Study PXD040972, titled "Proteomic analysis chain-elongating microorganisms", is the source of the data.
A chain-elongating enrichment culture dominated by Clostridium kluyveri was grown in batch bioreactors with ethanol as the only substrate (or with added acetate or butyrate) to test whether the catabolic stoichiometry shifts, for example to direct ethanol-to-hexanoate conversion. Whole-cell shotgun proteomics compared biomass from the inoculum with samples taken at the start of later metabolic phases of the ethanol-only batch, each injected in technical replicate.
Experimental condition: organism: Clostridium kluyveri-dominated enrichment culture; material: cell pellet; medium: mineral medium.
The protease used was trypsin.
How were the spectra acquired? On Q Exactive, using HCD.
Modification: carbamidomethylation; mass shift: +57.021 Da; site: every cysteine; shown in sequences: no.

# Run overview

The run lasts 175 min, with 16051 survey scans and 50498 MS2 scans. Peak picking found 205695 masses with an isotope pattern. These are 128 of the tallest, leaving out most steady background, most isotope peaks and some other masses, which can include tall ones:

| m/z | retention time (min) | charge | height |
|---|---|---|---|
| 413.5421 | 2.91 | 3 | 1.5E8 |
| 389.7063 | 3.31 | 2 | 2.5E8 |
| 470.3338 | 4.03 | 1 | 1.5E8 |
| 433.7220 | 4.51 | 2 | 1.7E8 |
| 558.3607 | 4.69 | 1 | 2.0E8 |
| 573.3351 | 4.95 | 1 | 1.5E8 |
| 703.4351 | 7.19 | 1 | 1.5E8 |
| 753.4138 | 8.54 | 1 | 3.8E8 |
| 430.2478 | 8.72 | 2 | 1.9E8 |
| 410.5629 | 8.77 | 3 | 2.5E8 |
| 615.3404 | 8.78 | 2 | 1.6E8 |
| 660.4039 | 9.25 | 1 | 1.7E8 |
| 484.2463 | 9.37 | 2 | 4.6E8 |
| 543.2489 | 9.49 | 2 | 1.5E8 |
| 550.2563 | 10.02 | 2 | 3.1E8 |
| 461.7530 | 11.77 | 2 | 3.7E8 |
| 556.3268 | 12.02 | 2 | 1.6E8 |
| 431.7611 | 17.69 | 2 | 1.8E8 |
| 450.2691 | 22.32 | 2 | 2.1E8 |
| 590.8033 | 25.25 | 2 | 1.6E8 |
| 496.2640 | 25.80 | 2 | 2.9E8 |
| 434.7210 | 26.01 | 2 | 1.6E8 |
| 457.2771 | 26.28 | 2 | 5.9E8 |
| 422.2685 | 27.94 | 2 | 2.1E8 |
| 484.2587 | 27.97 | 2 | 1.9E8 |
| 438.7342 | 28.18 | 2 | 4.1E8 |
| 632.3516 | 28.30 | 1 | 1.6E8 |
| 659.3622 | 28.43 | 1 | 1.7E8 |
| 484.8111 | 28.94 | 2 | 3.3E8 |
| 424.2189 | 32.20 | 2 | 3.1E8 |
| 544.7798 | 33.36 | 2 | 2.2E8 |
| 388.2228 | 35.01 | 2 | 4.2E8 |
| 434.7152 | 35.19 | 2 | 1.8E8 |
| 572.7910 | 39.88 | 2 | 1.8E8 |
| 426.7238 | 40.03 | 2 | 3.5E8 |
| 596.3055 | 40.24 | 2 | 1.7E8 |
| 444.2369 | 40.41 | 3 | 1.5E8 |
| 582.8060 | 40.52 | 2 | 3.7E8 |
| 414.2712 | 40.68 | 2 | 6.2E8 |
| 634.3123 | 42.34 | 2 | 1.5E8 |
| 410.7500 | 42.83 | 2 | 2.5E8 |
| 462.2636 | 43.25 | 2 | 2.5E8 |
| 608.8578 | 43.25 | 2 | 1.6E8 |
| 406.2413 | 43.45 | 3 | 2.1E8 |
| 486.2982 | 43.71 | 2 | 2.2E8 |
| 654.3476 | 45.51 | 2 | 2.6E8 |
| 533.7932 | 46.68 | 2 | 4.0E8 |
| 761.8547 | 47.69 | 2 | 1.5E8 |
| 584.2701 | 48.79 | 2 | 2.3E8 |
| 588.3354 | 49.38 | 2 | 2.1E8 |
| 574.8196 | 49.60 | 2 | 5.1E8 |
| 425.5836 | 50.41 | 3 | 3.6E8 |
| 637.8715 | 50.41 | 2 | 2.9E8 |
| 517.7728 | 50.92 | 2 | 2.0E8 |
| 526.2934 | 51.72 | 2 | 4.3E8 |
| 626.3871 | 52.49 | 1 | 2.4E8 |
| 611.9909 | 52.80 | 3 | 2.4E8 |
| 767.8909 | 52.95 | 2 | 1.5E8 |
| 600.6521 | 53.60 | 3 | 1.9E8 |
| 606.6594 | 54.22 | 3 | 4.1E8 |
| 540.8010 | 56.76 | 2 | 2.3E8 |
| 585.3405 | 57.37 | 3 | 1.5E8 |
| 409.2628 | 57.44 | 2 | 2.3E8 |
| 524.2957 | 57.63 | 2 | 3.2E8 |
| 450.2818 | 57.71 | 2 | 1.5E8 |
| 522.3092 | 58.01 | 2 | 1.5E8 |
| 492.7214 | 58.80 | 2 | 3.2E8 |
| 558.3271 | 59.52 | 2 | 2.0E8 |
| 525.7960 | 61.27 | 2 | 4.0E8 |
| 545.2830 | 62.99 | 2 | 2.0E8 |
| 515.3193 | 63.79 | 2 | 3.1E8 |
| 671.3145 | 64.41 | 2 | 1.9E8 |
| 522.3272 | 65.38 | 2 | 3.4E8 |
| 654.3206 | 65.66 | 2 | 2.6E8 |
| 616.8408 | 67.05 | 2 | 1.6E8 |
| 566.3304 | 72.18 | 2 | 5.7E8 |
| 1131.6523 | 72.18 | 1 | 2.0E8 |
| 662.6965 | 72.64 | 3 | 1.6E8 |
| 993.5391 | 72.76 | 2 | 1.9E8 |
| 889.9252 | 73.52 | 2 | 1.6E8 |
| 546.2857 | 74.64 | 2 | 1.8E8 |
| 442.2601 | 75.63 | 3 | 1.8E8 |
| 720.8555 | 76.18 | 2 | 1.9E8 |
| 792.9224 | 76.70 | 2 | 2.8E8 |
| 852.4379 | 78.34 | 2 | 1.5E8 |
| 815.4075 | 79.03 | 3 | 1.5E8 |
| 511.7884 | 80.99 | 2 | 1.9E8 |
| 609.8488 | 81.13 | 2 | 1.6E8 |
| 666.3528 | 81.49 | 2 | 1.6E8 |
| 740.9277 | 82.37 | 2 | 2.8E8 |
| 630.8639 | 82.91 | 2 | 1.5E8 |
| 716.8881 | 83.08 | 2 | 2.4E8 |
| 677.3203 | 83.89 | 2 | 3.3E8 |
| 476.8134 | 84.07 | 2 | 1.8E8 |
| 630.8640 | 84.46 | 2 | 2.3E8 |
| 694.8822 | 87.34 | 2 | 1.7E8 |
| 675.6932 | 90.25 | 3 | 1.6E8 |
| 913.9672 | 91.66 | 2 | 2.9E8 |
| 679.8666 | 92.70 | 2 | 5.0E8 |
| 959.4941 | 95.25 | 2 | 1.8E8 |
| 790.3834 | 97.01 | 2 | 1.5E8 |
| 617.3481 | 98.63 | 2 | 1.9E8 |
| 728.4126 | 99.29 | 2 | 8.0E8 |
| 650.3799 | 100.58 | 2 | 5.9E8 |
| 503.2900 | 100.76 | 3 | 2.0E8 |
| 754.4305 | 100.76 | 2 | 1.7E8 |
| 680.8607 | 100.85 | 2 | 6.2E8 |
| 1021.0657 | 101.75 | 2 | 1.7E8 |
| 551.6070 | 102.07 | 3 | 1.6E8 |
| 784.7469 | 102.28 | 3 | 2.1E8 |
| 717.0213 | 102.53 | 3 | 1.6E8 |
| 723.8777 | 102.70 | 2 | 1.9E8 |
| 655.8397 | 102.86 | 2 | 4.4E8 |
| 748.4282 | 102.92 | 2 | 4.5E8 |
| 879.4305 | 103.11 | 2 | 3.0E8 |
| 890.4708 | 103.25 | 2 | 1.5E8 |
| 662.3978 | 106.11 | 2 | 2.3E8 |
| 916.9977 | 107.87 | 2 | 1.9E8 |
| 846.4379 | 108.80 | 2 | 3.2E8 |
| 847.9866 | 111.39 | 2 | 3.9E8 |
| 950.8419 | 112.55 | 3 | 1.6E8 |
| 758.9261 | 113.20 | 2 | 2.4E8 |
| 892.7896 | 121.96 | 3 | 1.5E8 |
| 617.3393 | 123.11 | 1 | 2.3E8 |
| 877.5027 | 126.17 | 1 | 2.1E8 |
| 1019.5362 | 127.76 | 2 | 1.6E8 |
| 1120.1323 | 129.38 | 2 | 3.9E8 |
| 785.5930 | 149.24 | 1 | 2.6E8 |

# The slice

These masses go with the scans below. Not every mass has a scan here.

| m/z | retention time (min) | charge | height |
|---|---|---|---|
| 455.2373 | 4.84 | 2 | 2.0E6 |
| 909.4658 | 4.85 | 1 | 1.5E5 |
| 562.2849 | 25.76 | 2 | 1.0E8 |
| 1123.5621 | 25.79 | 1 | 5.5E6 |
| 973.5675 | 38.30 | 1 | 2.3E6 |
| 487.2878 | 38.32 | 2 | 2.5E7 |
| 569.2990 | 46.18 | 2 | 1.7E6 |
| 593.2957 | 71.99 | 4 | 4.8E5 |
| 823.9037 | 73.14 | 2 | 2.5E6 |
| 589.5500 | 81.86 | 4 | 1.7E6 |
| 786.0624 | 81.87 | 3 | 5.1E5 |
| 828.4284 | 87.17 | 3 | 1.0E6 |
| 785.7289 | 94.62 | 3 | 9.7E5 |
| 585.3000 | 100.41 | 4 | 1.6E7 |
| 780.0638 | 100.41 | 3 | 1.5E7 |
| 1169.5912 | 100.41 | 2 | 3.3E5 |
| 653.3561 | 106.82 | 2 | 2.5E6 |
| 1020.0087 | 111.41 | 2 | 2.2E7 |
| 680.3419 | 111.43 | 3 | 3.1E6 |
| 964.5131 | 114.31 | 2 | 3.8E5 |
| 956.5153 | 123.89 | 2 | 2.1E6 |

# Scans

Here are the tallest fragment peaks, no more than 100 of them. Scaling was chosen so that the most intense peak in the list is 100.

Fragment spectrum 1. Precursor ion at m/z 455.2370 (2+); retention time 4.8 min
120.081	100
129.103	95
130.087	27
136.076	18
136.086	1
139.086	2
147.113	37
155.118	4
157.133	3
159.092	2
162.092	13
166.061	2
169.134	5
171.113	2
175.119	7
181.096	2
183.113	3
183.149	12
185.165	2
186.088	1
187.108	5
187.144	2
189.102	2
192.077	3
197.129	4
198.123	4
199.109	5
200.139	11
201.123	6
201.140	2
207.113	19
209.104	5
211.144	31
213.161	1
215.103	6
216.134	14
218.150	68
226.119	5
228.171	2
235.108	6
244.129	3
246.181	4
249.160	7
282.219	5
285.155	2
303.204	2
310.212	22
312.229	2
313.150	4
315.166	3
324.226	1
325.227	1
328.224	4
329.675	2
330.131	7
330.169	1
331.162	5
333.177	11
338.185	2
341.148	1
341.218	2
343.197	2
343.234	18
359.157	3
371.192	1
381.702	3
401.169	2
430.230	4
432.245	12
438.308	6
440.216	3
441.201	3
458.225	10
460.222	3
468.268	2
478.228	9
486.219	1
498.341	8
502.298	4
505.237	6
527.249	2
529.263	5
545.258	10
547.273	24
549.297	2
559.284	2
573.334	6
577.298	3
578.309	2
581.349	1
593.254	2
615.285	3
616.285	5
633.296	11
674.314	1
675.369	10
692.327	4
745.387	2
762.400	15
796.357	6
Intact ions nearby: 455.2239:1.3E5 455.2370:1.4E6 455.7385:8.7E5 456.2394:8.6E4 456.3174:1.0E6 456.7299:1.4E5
First choice: FSKDVDAK 0.99
Interpreted peaks:
120.081 → imm F
129.103 → y1-H2O
218.150 → y2
147.113 → y1
130.087 → y1-NH3
547.273 → y5
207.113 → a2
762.400 → y7
216.134 → int. SK
432.245 → y4
333.177 → y3
200.139 → y2-H2O
675.369 → y6
458.225 → int. KDVD
478.228 → b4
330.131 → int. DVD
215.103 → int. DV
235.108 → b2
201.123 → y2-NH3
187.108 → int. DV-CO
529.263 → y5-H2O
331.162 → int. SKD
198.123 → int. SK-H2O
692.327 → b6
430.230 → int. SKDV
313.150 → int. SKD-H2O
460.222 → b4-H2O
244.129 → int. KD
577.298 → b5
381.702 → y7++
315.166 → y3-H2O
343.197 → int. KDV
338.185 → y6++
201.140 → y2-H2O 13C
401.169 → int. DVDA
329.675 → y6-NH3++
559.284 → b5-H2O
674.314 → b6-H2O

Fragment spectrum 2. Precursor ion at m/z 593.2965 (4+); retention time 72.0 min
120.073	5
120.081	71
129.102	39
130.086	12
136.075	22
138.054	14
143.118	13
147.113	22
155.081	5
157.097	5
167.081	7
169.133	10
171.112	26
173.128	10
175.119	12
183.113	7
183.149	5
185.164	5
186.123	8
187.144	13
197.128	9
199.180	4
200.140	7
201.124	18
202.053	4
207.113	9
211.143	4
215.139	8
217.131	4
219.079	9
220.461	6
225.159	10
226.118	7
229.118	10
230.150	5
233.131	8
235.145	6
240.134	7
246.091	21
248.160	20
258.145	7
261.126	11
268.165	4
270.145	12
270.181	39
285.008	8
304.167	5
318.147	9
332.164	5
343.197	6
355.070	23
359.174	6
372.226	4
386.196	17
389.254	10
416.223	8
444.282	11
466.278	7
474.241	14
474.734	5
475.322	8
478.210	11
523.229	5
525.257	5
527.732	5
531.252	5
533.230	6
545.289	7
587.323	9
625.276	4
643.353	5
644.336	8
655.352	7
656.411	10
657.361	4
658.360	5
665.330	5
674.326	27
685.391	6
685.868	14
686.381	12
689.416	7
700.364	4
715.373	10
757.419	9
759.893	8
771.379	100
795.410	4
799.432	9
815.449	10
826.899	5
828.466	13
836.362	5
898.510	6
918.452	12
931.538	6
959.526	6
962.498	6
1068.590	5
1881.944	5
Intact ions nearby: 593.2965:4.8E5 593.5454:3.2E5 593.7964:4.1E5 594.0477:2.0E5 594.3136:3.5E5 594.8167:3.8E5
First choice: VAM(+15.99)LSFSTM(+15.99)GSASHELVDKVTK 0.99
Interpreted peaks:
120.081 → imm F
129.102 → y1-H2O
171.112 → b2
147.113 → y1
248.160 → y2
685.868 → y13++
143.118 → a2
130.086 → y1-NH3
918.452 → y17-NH3++
318.147 → b3
475.322 → y4
466.278 → y8++
689.416 → y6
931.538 → y8
343.197 → int. VDK
665.330 → b6
332.164 → int. AM(+15.99)L
230.150 → y2-H2O
1068.590 → y9
657.361 → y12++

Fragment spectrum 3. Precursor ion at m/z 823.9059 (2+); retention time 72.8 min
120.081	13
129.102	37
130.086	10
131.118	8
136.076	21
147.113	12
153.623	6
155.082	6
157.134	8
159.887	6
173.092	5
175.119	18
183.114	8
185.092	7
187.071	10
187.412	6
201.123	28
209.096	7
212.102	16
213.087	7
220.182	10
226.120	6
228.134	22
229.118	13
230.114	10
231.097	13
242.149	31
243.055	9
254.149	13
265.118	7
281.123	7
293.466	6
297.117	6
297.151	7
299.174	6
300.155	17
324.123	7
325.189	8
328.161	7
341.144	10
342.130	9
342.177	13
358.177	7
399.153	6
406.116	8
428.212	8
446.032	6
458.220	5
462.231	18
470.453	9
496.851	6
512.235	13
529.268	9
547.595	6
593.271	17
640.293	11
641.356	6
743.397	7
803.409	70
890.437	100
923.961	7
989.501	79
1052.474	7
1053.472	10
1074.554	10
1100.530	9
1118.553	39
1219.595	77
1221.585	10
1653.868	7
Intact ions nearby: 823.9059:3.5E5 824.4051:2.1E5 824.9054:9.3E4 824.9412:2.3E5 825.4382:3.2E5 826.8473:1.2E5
First choice: ADIQTEVSPIMGTER 0.99
Interpreted peaks:
890.437 → y8
989.501 → y9
1219.595 → y11
803.409 → y7
1118.553 → y10
242.149 → int. IQ
201.123 → int. DI-CO
175.119 → y1
462.231 → y4
300.155 → b3
593.271 → y5
212.102 → int. QT-H2O
231.097 → int. TE
229.118 → int. DI
512.235 → b5-NH3
640.293 → b6-H2O
230.114 → int. QT
187.071 → b2
529.268 → b5
1100.530 → y10-H2O
428.212 → b4
185.092 → int. SP
213.087 → int. TE-H2O

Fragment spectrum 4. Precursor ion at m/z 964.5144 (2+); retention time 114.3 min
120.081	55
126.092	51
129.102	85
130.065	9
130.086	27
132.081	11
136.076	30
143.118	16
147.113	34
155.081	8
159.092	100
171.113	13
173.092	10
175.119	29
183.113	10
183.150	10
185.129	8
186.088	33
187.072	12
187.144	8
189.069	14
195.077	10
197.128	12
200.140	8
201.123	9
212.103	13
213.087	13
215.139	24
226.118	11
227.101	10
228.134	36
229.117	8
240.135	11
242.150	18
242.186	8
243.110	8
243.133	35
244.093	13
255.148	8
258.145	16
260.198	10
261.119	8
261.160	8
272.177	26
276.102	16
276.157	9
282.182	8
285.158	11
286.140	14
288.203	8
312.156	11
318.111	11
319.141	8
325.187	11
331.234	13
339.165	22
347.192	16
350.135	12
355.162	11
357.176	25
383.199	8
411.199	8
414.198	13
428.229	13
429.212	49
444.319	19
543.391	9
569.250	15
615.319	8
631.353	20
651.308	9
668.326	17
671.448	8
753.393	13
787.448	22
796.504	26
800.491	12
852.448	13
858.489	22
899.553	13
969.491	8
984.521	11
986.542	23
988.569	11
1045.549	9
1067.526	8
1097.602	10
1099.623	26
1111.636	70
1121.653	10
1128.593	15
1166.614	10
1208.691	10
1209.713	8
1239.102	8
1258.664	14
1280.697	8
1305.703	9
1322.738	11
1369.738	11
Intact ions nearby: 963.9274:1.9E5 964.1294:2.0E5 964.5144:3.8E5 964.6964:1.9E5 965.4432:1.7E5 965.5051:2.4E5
First choice: IEWIQM(+15.99)PDVEQVLALK 0.99
Interpreted peaks:
159.092 → imm W
129.102 → y1-H2O
1111.636 → y10
429.212 → b3
243.133 → b2
147.113 → y1
130.086 → y1-NH3
357.176 → int. VEQ
215.139 → a2
339.165 → int. VEQ-H2O
444.319 → y4
668.326 → int. PDVEQV
1258.664 → y11
428.229 → int. WIQ
753.393 → b6-CH4SO
331.234 → y3
899.553 → y8
800.491 → y7
312.156 → int. PDV
1322.738 → y12-CH4SO
260.198 → y2
543.391 → y5
411.199 → b3-H2O
671.448 → y6
242.186 → y2-H2O

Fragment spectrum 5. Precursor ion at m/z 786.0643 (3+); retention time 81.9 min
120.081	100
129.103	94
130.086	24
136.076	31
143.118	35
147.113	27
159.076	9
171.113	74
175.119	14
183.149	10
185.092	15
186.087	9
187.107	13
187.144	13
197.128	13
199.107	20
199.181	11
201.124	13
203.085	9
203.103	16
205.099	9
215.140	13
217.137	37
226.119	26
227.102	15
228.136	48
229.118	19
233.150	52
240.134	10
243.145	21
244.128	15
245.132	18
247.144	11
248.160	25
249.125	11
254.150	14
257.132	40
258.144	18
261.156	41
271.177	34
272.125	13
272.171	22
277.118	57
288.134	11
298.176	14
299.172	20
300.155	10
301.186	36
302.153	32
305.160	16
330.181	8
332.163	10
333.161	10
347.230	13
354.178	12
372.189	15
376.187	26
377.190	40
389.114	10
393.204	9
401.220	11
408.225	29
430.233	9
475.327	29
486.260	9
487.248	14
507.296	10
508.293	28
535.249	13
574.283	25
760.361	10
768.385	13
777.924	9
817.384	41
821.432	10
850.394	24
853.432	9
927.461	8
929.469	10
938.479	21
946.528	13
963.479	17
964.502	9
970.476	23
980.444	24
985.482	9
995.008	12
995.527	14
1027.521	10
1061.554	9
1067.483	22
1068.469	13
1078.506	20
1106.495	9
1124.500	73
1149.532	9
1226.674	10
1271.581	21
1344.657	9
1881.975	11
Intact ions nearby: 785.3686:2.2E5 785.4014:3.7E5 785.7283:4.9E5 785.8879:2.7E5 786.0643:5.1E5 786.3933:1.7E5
First choice: VAMLSFSTM(+15.99)GSASHELVDKVTK as its M+2 isotope 0.90
Interpreted peaks:
120.081 → imm F
129.103 → y1-H2O
171.113 → b2
143.118 → a2
302.153 → b3
475.327 → y4
147.113 → y1
248.160 → y2
130.086 → y1-NH3
970.476 → y18++
938.479 → y18-CH4SO++
347.230 → y3
1226.674 → y11
853.432 → y16++

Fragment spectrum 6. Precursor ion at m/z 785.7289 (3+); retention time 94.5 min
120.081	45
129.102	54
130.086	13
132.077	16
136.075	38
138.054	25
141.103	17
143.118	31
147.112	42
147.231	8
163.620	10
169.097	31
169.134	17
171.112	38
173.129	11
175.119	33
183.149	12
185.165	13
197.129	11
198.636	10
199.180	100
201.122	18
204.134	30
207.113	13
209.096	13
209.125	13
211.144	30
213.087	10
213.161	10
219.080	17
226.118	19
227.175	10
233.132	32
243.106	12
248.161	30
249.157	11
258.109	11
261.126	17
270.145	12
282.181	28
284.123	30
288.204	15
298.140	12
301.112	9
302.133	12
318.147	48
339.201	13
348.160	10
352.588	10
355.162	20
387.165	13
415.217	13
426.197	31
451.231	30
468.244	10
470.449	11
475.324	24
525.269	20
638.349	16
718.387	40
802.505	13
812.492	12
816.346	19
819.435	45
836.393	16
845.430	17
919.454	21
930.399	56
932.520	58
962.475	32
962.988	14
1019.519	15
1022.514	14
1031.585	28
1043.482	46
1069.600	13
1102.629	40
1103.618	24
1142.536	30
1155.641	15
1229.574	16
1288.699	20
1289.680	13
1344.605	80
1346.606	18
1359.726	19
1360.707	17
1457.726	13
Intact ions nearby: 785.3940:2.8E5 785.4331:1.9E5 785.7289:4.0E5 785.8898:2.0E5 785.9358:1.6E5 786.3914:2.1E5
First choice: VAM(+15.99)LSFSTMGSASHELVDKVTK as its M+1 isotope 0.90
Interpreted peaks:
129.102 → y1-H2O
318.147 → b3
120.081 → imm F
147.112 → y1
171.112 → b2
962.475 → y18++
143.118 → a2
248.161 → y2
475.324 → y4
845.430 → y16++
1155.641 → y10
802.505 → y7
130.086 → y1-NH3

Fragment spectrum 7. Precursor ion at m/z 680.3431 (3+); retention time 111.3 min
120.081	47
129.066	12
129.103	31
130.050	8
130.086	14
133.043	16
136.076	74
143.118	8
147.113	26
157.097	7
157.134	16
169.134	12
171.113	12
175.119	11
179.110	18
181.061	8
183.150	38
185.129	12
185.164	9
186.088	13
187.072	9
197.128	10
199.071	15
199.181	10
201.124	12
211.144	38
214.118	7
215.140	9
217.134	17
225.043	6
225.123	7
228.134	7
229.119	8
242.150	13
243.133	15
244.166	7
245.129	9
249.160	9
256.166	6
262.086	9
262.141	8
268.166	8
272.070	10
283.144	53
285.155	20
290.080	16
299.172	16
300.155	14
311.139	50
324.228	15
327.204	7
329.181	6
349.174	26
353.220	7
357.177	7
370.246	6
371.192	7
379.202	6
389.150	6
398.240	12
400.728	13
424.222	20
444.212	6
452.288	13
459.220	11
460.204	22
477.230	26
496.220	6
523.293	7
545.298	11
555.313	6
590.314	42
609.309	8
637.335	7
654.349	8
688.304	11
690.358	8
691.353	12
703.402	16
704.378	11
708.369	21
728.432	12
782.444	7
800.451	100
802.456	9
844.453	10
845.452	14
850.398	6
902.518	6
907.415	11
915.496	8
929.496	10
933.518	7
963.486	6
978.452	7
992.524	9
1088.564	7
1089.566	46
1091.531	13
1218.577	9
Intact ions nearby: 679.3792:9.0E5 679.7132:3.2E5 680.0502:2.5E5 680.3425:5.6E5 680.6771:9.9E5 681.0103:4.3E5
First choice: YFIVNALECEPLLQSDK 0.99
Interpreted peaks:
800.451 → y7
136.076 → imm Y
283.144 → a2
311.139 → b2
120.081 → imm F
590.314 → y5
211.144 → int. PL
183.150 → int. PL-CO
129.103 → y1-H2O
147.113 → y1
477.230 → y4
349.174 → y3
460.204 → y4-NH3
708.369 → b6
424.222 → b3
285.155 → int. VNA
299.172 → int. NAL
157.134 → int. AL-CO
703.402 → y6
290.080 → int. EC
133.043 → imm C(cam)
324.228 → int. PLL
243.133 → int. LE
130.086 → y1-NH3
242.150 → int. LQ
452.288 → int. PLLQ
400.728 → y7++
186.088 → int. NA
691.353 → b6-NH3
185.129 → int. AL
459.220 → y4-H2O
929.496 → y8
272.070 → int. EC-H2O
262.086 → int. EC-CO
215.140 → int. LE-CO
1218.577 → y10
690.358 → b6-H2O
654.349 → int. PLLQSD
262.141 → y2
637.335 → b5
523.293 → b4
214.118 → int. VN
225.123 → int. LE-H2O
782.444 → y7-H2O
444.212 → int. LQSD
329.181 → int. LQS
Probably co-isolated: GLVGAIEAADSMVK, charge 2, m/z 680.86; its peaks: b2 171.113, b4 327.204, b5 398.240, y8 850.398, y9 963.486

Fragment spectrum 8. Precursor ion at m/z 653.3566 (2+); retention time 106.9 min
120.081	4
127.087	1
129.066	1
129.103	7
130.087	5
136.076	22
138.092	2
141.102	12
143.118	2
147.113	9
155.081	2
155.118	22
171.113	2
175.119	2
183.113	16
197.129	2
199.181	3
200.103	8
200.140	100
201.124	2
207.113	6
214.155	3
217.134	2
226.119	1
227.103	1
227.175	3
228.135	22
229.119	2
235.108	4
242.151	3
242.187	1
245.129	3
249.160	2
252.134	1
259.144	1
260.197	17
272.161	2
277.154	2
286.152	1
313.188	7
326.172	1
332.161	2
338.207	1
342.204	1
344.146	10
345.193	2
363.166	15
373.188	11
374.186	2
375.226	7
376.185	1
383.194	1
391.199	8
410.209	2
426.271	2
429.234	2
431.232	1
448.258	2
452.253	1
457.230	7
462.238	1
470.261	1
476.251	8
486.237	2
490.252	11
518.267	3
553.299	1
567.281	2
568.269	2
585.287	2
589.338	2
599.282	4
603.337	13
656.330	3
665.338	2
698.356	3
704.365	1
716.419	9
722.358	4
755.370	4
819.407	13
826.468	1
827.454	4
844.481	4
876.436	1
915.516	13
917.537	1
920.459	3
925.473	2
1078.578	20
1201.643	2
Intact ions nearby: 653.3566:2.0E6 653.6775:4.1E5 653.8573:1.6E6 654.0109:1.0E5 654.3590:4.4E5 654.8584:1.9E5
First choice: NIYAQIIDDIK 0.99
Interpreted peaks:
200.140 → a2
136.076 → imm Y
228.135 → b2
1078.578 → y9
260.197 → y2
363.166 → int. YAQ
915.516 → y8
603.337 → y5
373.188 → b3-H2O
490.252 → y4
344.146 → int. IDD
147.113 → y1
716.419 → y6
391.199 → b3
200.103 → int. AQ
476.251 → int. IYAQ
375.226 → y3
457.230 → int. IIDD
313.188 → int. AQI
129.103 → y1-H2O
207.113 → int. YA-CO
130.087 → y1-NH3
235.108 → int. YA
827.454 → y7-NH3
844.481 → y7
227.175 → int. II
242.151 → int. QI
199.181 → int. II-CO
214.155 → int. QI-CO
249.160 → int. IY-CO
201.124 → int. ID-CO
426.271 → int. AQII
277.154 → int. IY
229.119 → int. ID
242.187 → y2-H2O
826.468 → y7-H2O
470.261 → int. QIID
462.238 → b4
342.204 → int. IID

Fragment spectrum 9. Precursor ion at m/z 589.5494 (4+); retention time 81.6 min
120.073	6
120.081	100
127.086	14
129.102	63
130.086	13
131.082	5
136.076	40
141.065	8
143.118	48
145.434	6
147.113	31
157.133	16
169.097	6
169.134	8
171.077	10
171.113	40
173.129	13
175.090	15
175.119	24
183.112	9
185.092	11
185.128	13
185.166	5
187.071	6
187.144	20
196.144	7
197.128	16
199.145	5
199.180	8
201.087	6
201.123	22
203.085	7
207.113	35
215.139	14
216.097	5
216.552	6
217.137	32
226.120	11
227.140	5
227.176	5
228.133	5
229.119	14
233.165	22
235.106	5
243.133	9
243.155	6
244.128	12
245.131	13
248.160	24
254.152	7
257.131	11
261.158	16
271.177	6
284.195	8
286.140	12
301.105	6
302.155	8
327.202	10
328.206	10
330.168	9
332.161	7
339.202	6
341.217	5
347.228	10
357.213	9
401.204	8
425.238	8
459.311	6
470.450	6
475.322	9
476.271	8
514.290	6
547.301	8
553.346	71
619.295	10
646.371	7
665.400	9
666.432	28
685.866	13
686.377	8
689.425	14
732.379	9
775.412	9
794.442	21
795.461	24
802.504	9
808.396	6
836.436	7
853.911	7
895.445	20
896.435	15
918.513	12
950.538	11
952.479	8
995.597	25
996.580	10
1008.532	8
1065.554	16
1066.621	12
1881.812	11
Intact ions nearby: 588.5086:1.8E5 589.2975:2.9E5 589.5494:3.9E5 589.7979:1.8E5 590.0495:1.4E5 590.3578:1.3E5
First choice: VAMLSFSTM(+15.99)GSASHELVDKVTK as its M+1 isotope 0.85
Interpreted peaks:
120.081 → imm F
129.102 → y1-H2O
143.118 → a2
171.113 → b2
147.113 → y1
248.160 → y2
689.425 → y6
130.086 → y1-NH3
685.866 → y13++
347.228 → y3
475.322 → y4
802.504 → y7
302.155 → b3
332.161 → int. MLS
216.097 → int. GSA

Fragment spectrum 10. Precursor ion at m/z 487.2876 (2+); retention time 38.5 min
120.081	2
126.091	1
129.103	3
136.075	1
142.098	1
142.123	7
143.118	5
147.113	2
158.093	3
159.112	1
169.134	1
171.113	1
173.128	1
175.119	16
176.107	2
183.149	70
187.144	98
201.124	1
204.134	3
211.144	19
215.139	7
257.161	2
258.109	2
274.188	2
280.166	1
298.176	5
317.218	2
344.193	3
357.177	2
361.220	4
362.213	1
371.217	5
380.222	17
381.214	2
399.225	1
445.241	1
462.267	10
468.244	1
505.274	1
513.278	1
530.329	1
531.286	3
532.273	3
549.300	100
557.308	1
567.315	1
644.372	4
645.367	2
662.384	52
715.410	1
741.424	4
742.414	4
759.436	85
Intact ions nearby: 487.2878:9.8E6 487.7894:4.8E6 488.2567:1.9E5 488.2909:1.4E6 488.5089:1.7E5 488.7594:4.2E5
First choice: TIPLSTSVR 0.99
Interpreted peaks:
549.300 → y5
187.144 → a2
759.436 → y7
183.149 → int. IP-CO
662.384 → y6
211.144 → int. IP
380.222 → y7++
175.119 → y1
462.267 → y4
215.139 → b2
371.217 → y7-H2O++
298.176 → int. PLS
742.414 → y7-NH3
361.220 → y3
644.372 → y6-H2O
741.424 → y7-H2O
158.093 → y1-NH3
344.193 → y3-NH3
531.286 → y5-H2O
532.273 → y5-NH3
274.188 → y2
257.161 → y2-NH3
280.166 → int. PLS-H2O
445.241 → y4-NH3
201.124 → int. LS
399.225 → int. PLST
173.128 → int. LS-CO

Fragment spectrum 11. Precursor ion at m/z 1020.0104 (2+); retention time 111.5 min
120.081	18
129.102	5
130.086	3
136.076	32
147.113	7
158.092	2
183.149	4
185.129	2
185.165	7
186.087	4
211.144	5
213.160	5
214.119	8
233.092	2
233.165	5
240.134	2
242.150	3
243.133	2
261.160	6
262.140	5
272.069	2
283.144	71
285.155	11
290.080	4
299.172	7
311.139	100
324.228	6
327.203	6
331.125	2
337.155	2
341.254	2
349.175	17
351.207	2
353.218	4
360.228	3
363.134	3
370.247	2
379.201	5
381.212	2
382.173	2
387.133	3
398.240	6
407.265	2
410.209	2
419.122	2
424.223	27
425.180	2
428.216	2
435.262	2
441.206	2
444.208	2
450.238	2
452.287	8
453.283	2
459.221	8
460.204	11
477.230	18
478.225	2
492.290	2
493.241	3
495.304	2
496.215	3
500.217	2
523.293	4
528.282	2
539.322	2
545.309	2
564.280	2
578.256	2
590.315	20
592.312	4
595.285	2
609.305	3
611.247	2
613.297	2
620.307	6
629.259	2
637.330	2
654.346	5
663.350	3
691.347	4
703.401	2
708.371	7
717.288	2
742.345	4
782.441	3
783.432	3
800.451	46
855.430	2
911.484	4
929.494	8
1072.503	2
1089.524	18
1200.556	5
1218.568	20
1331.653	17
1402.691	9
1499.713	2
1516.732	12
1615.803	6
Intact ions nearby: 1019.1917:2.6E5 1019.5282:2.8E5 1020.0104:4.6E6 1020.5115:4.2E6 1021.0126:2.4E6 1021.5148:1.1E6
Same neutral mass as scan 7, at another charge and at about the same time. Recurring here: scan 7's y2, y3, y4, y5, y6, y7, y8 and y10.
First choice: YFIVNALECEPLLQSDK 0.99
Interpreted peaks:
311.139 → b2
283.144 → a2
800.451 → y7
136.076 → imm Y
424.223 → b3
590.315 → y5
1218.568 → y10
477.230 → y4
120.081 → imm F
1089.524 → y9
349.175 → y3
1331.653 → y11
1516.732 → y13
460.204 → y4-NH3
285.155 → int. VNA
1402.691 → y12
452.287 → int. PLLQ
459.221 → y4-H2O
214.119 → int. VN
929.494 → y8
185.165 → int. IV-CO
147.113 → y1
299.172 → int. NAL
708.371 → b6
398.240 → int. IVNA
261.160 → int. FI
327.203 → int. IVN
1615.803 → y14
620.307 → b5-NH3
324.228 → int. PLL
1200.556 → y10-H2O
654.346 → int. PLLQSD
129.102 → y1-H2O
211.144 → int. PL
213.160 → int. IV
262.140 → y2
233.165 → int. FI-CO
691.347 → b6-NH3
183.149 → int. PL-CO
186.087 → int. NA
290.080 → int. EC
911.484 → y8-H2O
523.293 → b4
130.086 → y1-NH3
360.228 → int. FIV
783.432 → y7-NH3
242.150 → int. LQ
387.133 → int. CEP
782.441 → y7-H2O
1499.713 → y13-NH3
703.401 → y6
428.216 → int. NALE
158.092 → int. NA-CO
1072.503 → y9-NH3
272.069 → int. EC-H2O
419.122 → int. ECE
243.133 → int. LE
637.330 → b5
331.125 → int. QSD
539.322 → int. PLLQS
185.129 → int. AL
500.217 → int. CEPL
444.208 → int. LQSD

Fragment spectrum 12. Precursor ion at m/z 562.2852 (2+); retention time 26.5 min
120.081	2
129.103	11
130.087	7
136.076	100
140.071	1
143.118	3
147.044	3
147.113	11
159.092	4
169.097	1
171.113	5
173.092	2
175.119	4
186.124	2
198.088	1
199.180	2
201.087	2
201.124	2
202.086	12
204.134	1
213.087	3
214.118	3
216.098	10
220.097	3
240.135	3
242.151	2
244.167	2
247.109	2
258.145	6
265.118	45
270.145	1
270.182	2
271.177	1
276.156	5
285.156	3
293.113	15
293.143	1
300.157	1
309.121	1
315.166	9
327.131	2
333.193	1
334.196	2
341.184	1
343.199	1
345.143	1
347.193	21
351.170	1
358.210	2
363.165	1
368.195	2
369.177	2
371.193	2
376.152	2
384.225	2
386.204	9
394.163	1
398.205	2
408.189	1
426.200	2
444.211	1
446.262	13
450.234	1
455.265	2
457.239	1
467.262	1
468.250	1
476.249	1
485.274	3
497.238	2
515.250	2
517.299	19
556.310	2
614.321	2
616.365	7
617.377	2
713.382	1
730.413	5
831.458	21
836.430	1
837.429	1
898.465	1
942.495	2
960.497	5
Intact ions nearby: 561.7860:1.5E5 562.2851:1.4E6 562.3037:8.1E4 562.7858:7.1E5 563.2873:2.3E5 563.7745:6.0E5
First choice: YETNVAVAEK 0.99
Interpreted peaks:
136.076 → imm Y
265.118 → a2
831.458 → y8
347.193 → y3
517.299 → y5
293.113 → b2
446.262 → y4
147.113 → y1
129.103 → y1-H2O
216.098 → int. TN
386.204 → int. TNVA
315.166 → int. TNV
616.365 → y6
130.087 → y1-NH3
258.145 → y2-H2O
276.156 → y2
960.497 → y9
730.413 → y7
171.113 → int. VA
285.156 → int. NVA
214.118 → int. NV
143.118 → int. VA-CO
186.124 → int. NV-CO
371.193 → int. AVAE
942.495 → y9-H2O
201.087 → int. AE
173.092 → int. AE-CO
376.152 → b3-H2O
242.151 → int. AVA
327.131 → int. ETN-H2O
270.182 → int. VAV
384.225 → int. NVAV
394.163 → b3
444.211 → int. ETNV
345.143 → int. ETN
198.088 → int. TN-H2O
300.157 → int. VAE
713.382 → y7-NH3

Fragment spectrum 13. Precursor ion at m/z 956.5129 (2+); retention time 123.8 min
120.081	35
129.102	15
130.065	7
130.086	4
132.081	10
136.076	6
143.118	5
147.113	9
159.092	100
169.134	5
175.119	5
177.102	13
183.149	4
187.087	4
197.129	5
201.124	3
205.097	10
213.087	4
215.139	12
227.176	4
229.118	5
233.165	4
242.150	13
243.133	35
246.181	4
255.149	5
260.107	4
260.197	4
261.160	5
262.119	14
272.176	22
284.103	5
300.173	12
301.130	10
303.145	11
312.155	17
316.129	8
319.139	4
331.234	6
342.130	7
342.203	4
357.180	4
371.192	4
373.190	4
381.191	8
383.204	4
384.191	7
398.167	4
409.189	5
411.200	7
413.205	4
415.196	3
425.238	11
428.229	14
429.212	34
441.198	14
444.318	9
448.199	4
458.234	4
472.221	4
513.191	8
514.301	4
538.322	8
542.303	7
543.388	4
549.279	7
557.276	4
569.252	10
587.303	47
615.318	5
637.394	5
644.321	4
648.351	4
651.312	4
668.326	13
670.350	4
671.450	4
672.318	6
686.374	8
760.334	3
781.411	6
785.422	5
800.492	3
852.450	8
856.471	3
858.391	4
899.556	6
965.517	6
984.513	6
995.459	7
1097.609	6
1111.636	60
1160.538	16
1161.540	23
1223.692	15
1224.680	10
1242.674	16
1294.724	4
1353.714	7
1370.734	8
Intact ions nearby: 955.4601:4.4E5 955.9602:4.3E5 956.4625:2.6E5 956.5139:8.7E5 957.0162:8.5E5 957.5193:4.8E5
Against scan 4, the neutral mass is about 16.00 Da lighter. Recurring here: scan 4's y2, y3, y4, y5, y6, y7, y8 and y10. Moved by the same mass: scan 4's y11 to 1242.674.
First choice: IEWIQMPDVEQVLALK 0.99
Interpreted peaks:
159.092 → imm W
1111.636 → y10
243.133 → b2
429.212 → b3
312.155 → int. PDV
1242.674 → y11
129.102 → y1-H2O
441.198 → int. PDVE
428.229 → int. WIQ
668.326 → int. PDVEQV
215.139 → a2
569.252 → int. PDVEQ
147.113 → y1
444.318 → y4
1370.734 → y12
1353.714 → y12-NH3
411.200 → b3-H2O
995.459 → b8-H2O
899.556 → y8
331.234 → y3
130.086 → y1-NH3
373.190 → int. IQM
671.450 → y6
260.197 → y2
670.350 → b5
543.388 → y5
800.492 → y7

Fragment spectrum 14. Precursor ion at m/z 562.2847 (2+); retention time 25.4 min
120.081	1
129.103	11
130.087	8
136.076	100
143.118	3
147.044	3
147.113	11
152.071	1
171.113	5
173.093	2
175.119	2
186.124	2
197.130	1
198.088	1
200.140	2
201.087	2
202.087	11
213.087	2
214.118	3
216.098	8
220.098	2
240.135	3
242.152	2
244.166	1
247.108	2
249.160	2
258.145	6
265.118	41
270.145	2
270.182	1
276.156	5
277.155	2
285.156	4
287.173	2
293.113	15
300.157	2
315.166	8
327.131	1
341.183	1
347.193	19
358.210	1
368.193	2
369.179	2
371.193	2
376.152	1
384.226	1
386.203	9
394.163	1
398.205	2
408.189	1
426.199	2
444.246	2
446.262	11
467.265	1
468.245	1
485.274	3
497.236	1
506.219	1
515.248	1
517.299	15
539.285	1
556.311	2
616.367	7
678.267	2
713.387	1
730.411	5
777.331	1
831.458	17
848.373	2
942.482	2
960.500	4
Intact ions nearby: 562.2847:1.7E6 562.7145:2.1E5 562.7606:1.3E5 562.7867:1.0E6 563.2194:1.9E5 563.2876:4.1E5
The same precursor as scan 12. Shared peaks include that scan's y2, y3, y4, y5, y6, y7, y8 and y9.
First choice: YETNVAVAEK 0.99
Interpreted peaks:
136.076 → imm Y
265.118 → a2
347.193 → y3
831.458 → y8
517.299 → y5
293.113 → b2
129.103 → y1-H2O
446.262 → y4
147.113 → y1
386.203 → int. TNVA
315.166 → int. TNV
216.098 → int. TN
130.087 → y1-NH3
616.367 → y6
258.145 → y2-H2O
730.411 → y7
276.156 → y2
171.113 → int. VA
285.156 → int. NVA
960.500 → y9
214.118 → int. NV
143.118 → int. VA-CO
242.152 → int. AVA
942.482 → y9-H2O
186.124 → int. NV-CO
201.087 → int. AE
300.157 → int. VAE
173.093 → int. AE-CO
371.193 → int. AVAE
384.226 → int. NVAV
394.163 → b3
713.387 → y7-NH3
198.088 → int. TN-H2O
270.182 → int. VAV
376.152 → b3-H2O

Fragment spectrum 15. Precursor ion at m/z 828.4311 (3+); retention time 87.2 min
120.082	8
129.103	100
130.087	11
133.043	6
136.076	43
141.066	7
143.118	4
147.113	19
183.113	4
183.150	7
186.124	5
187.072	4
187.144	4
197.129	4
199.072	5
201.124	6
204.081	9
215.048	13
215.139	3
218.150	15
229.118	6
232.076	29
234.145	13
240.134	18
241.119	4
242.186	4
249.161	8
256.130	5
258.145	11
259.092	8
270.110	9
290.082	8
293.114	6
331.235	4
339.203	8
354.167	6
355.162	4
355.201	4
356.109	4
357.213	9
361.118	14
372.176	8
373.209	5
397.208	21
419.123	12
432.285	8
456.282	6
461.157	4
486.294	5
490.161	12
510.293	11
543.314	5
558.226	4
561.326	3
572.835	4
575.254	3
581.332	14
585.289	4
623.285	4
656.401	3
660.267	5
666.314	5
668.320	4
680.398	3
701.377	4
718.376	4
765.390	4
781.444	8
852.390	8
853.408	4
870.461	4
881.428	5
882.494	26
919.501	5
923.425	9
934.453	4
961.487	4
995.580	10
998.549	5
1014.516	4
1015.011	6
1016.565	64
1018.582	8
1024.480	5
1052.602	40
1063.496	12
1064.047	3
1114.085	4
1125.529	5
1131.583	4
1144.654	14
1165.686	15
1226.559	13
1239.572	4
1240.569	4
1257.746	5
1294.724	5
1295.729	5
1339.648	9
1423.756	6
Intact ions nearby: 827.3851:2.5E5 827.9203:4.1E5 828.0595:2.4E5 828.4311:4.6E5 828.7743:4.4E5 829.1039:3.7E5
First choice: KEVVFDTDEYIKPGTTVETLAK 0.90
Interpreted peaks:
129.103 → y1-H2O
1016.565 → y10
136.076 → imm Y
147.113 → y1
240.134 → b2-H2O
218.150 → y2
1144.654 → y11
1226.559 → b10
1063.496 → b9
130.087 → y1-NH3
258.145 → b2
1339.648 → b11
357.213 → b3
432.285 → y4
120.082 → imm F
339.203 → b3-H2O
456.282 → b4
1015.011 → y18++ 13C
201.124 → y2-NH3
543.314 → y5-H2O
256.130 → int. PGT
998.549 → y10-H2O
1257.746 → y12
718.376 → b6
1014.516 → y18++
934.453 → b8
585.289 → int. PGTTVE
241.119 → b2-NH3
572.835 → y11++
331.235 → y3
1064.047 → y19++
561.326 → y5

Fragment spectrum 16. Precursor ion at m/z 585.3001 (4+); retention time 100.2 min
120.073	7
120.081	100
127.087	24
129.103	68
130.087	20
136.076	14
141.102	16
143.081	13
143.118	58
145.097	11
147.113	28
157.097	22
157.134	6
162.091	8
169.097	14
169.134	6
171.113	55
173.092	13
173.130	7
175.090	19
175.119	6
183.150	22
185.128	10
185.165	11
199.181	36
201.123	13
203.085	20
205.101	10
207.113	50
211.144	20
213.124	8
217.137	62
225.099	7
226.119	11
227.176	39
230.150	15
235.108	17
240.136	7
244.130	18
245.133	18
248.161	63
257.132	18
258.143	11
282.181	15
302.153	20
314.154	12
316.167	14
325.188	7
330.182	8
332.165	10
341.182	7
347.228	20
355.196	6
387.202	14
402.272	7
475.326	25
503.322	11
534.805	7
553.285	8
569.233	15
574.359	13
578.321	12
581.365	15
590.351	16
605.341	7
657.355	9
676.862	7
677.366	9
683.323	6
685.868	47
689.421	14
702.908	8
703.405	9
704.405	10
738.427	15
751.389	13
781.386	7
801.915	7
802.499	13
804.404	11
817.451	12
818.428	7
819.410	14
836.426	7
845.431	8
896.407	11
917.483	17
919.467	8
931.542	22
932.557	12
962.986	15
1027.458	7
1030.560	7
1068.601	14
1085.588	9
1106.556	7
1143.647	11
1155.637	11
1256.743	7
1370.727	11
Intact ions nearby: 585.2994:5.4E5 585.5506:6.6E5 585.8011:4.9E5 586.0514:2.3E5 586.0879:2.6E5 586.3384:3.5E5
Relative to scan 2, this peptide measures about 31.99 Da lighter. Recurring here: that scan's y1, y2, y4, y6, y8, y9, y12++ and y13++.
First choice: VAMLSFSTMGSASHELVDKVTK 0.99
Interpreted peaks:
120.081 → imm F
129.103 → y1-H2O
248.161 → y2
143.118 → a2
171.113 → b2
685.868 → y13++
147.113 → y1
475.326 → y4
931.542 → y8
347.228 → y3
130.087 → y1-NH3
302.153 → b3
590.351 → y5
230.150 → y2-H2O
689.421 → y6
819.410 → b8-H2O
316.167 → int. AML
1068.601 → y9
751.389 → y14++
802.499 → y7
314.154 → int. MLS-H2O
578.321 → y10++
1370.727 → y13
1155.637 → y10
332.165 → int. MLS
657.355 → y12++
677.366 → y13-H2O++ 13C
845.431 → y16++
676.862 → y13-H2O++
836.426 → y16-H2O++
801.915 → y15++
534.805 → y9++

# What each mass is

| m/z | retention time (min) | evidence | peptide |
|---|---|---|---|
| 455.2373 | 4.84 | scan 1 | FSKDVDAK |
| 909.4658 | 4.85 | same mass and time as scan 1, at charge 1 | FSKDVDAK |
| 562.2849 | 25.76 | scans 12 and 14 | YETNVAVAEK |
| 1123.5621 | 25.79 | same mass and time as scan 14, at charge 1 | YETNVAVAEK |
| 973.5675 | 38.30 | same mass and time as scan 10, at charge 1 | TIPLSTSVR |
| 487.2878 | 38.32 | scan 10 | TIPLSTSVR |
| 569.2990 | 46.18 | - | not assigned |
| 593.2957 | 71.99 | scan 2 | VAM(+15.99)LSFSTM(+15.99)GSASHELVDKVTK |
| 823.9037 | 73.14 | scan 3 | ADIQTEVSPIMGTER |
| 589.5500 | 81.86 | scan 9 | VAMLSFSTM(+15.99)GSASHELVDKVTK as its M+1 isotope |
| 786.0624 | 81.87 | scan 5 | VAMLSFSTM(+15.99)GSASHELVDKVTK as its M+2 isotope |
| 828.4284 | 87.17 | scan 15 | KEVVFDTDEYIKPGTTVETLAK |
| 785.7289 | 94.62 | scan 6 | VAM(+15.99)LSFSTMGSASHELVDKVTK as its M+1 isotope |
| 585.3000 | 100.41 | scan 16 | VAMLSFSTMGSASHELVDKVTK |
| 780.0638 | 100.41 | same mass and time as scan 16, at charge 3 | VAMLSFSTMGSASHELVDKVTK |
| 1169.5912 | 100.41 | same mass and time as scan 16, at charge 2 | VAMLSFSTMGSASHELVDKVTK |
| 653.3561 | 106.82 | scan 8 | NIYAQIIDDIK |
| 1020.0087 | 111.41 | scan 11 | YFIVNALECEPLLQSDK |
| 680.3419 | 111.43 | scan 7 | YFIVNALECEPLLQSDK |
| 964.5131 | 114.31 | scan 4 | IEWIQM(+15.99)PDVEQVLALK |
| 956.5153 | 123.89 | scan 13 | IEWIQMPDVEQVLALK |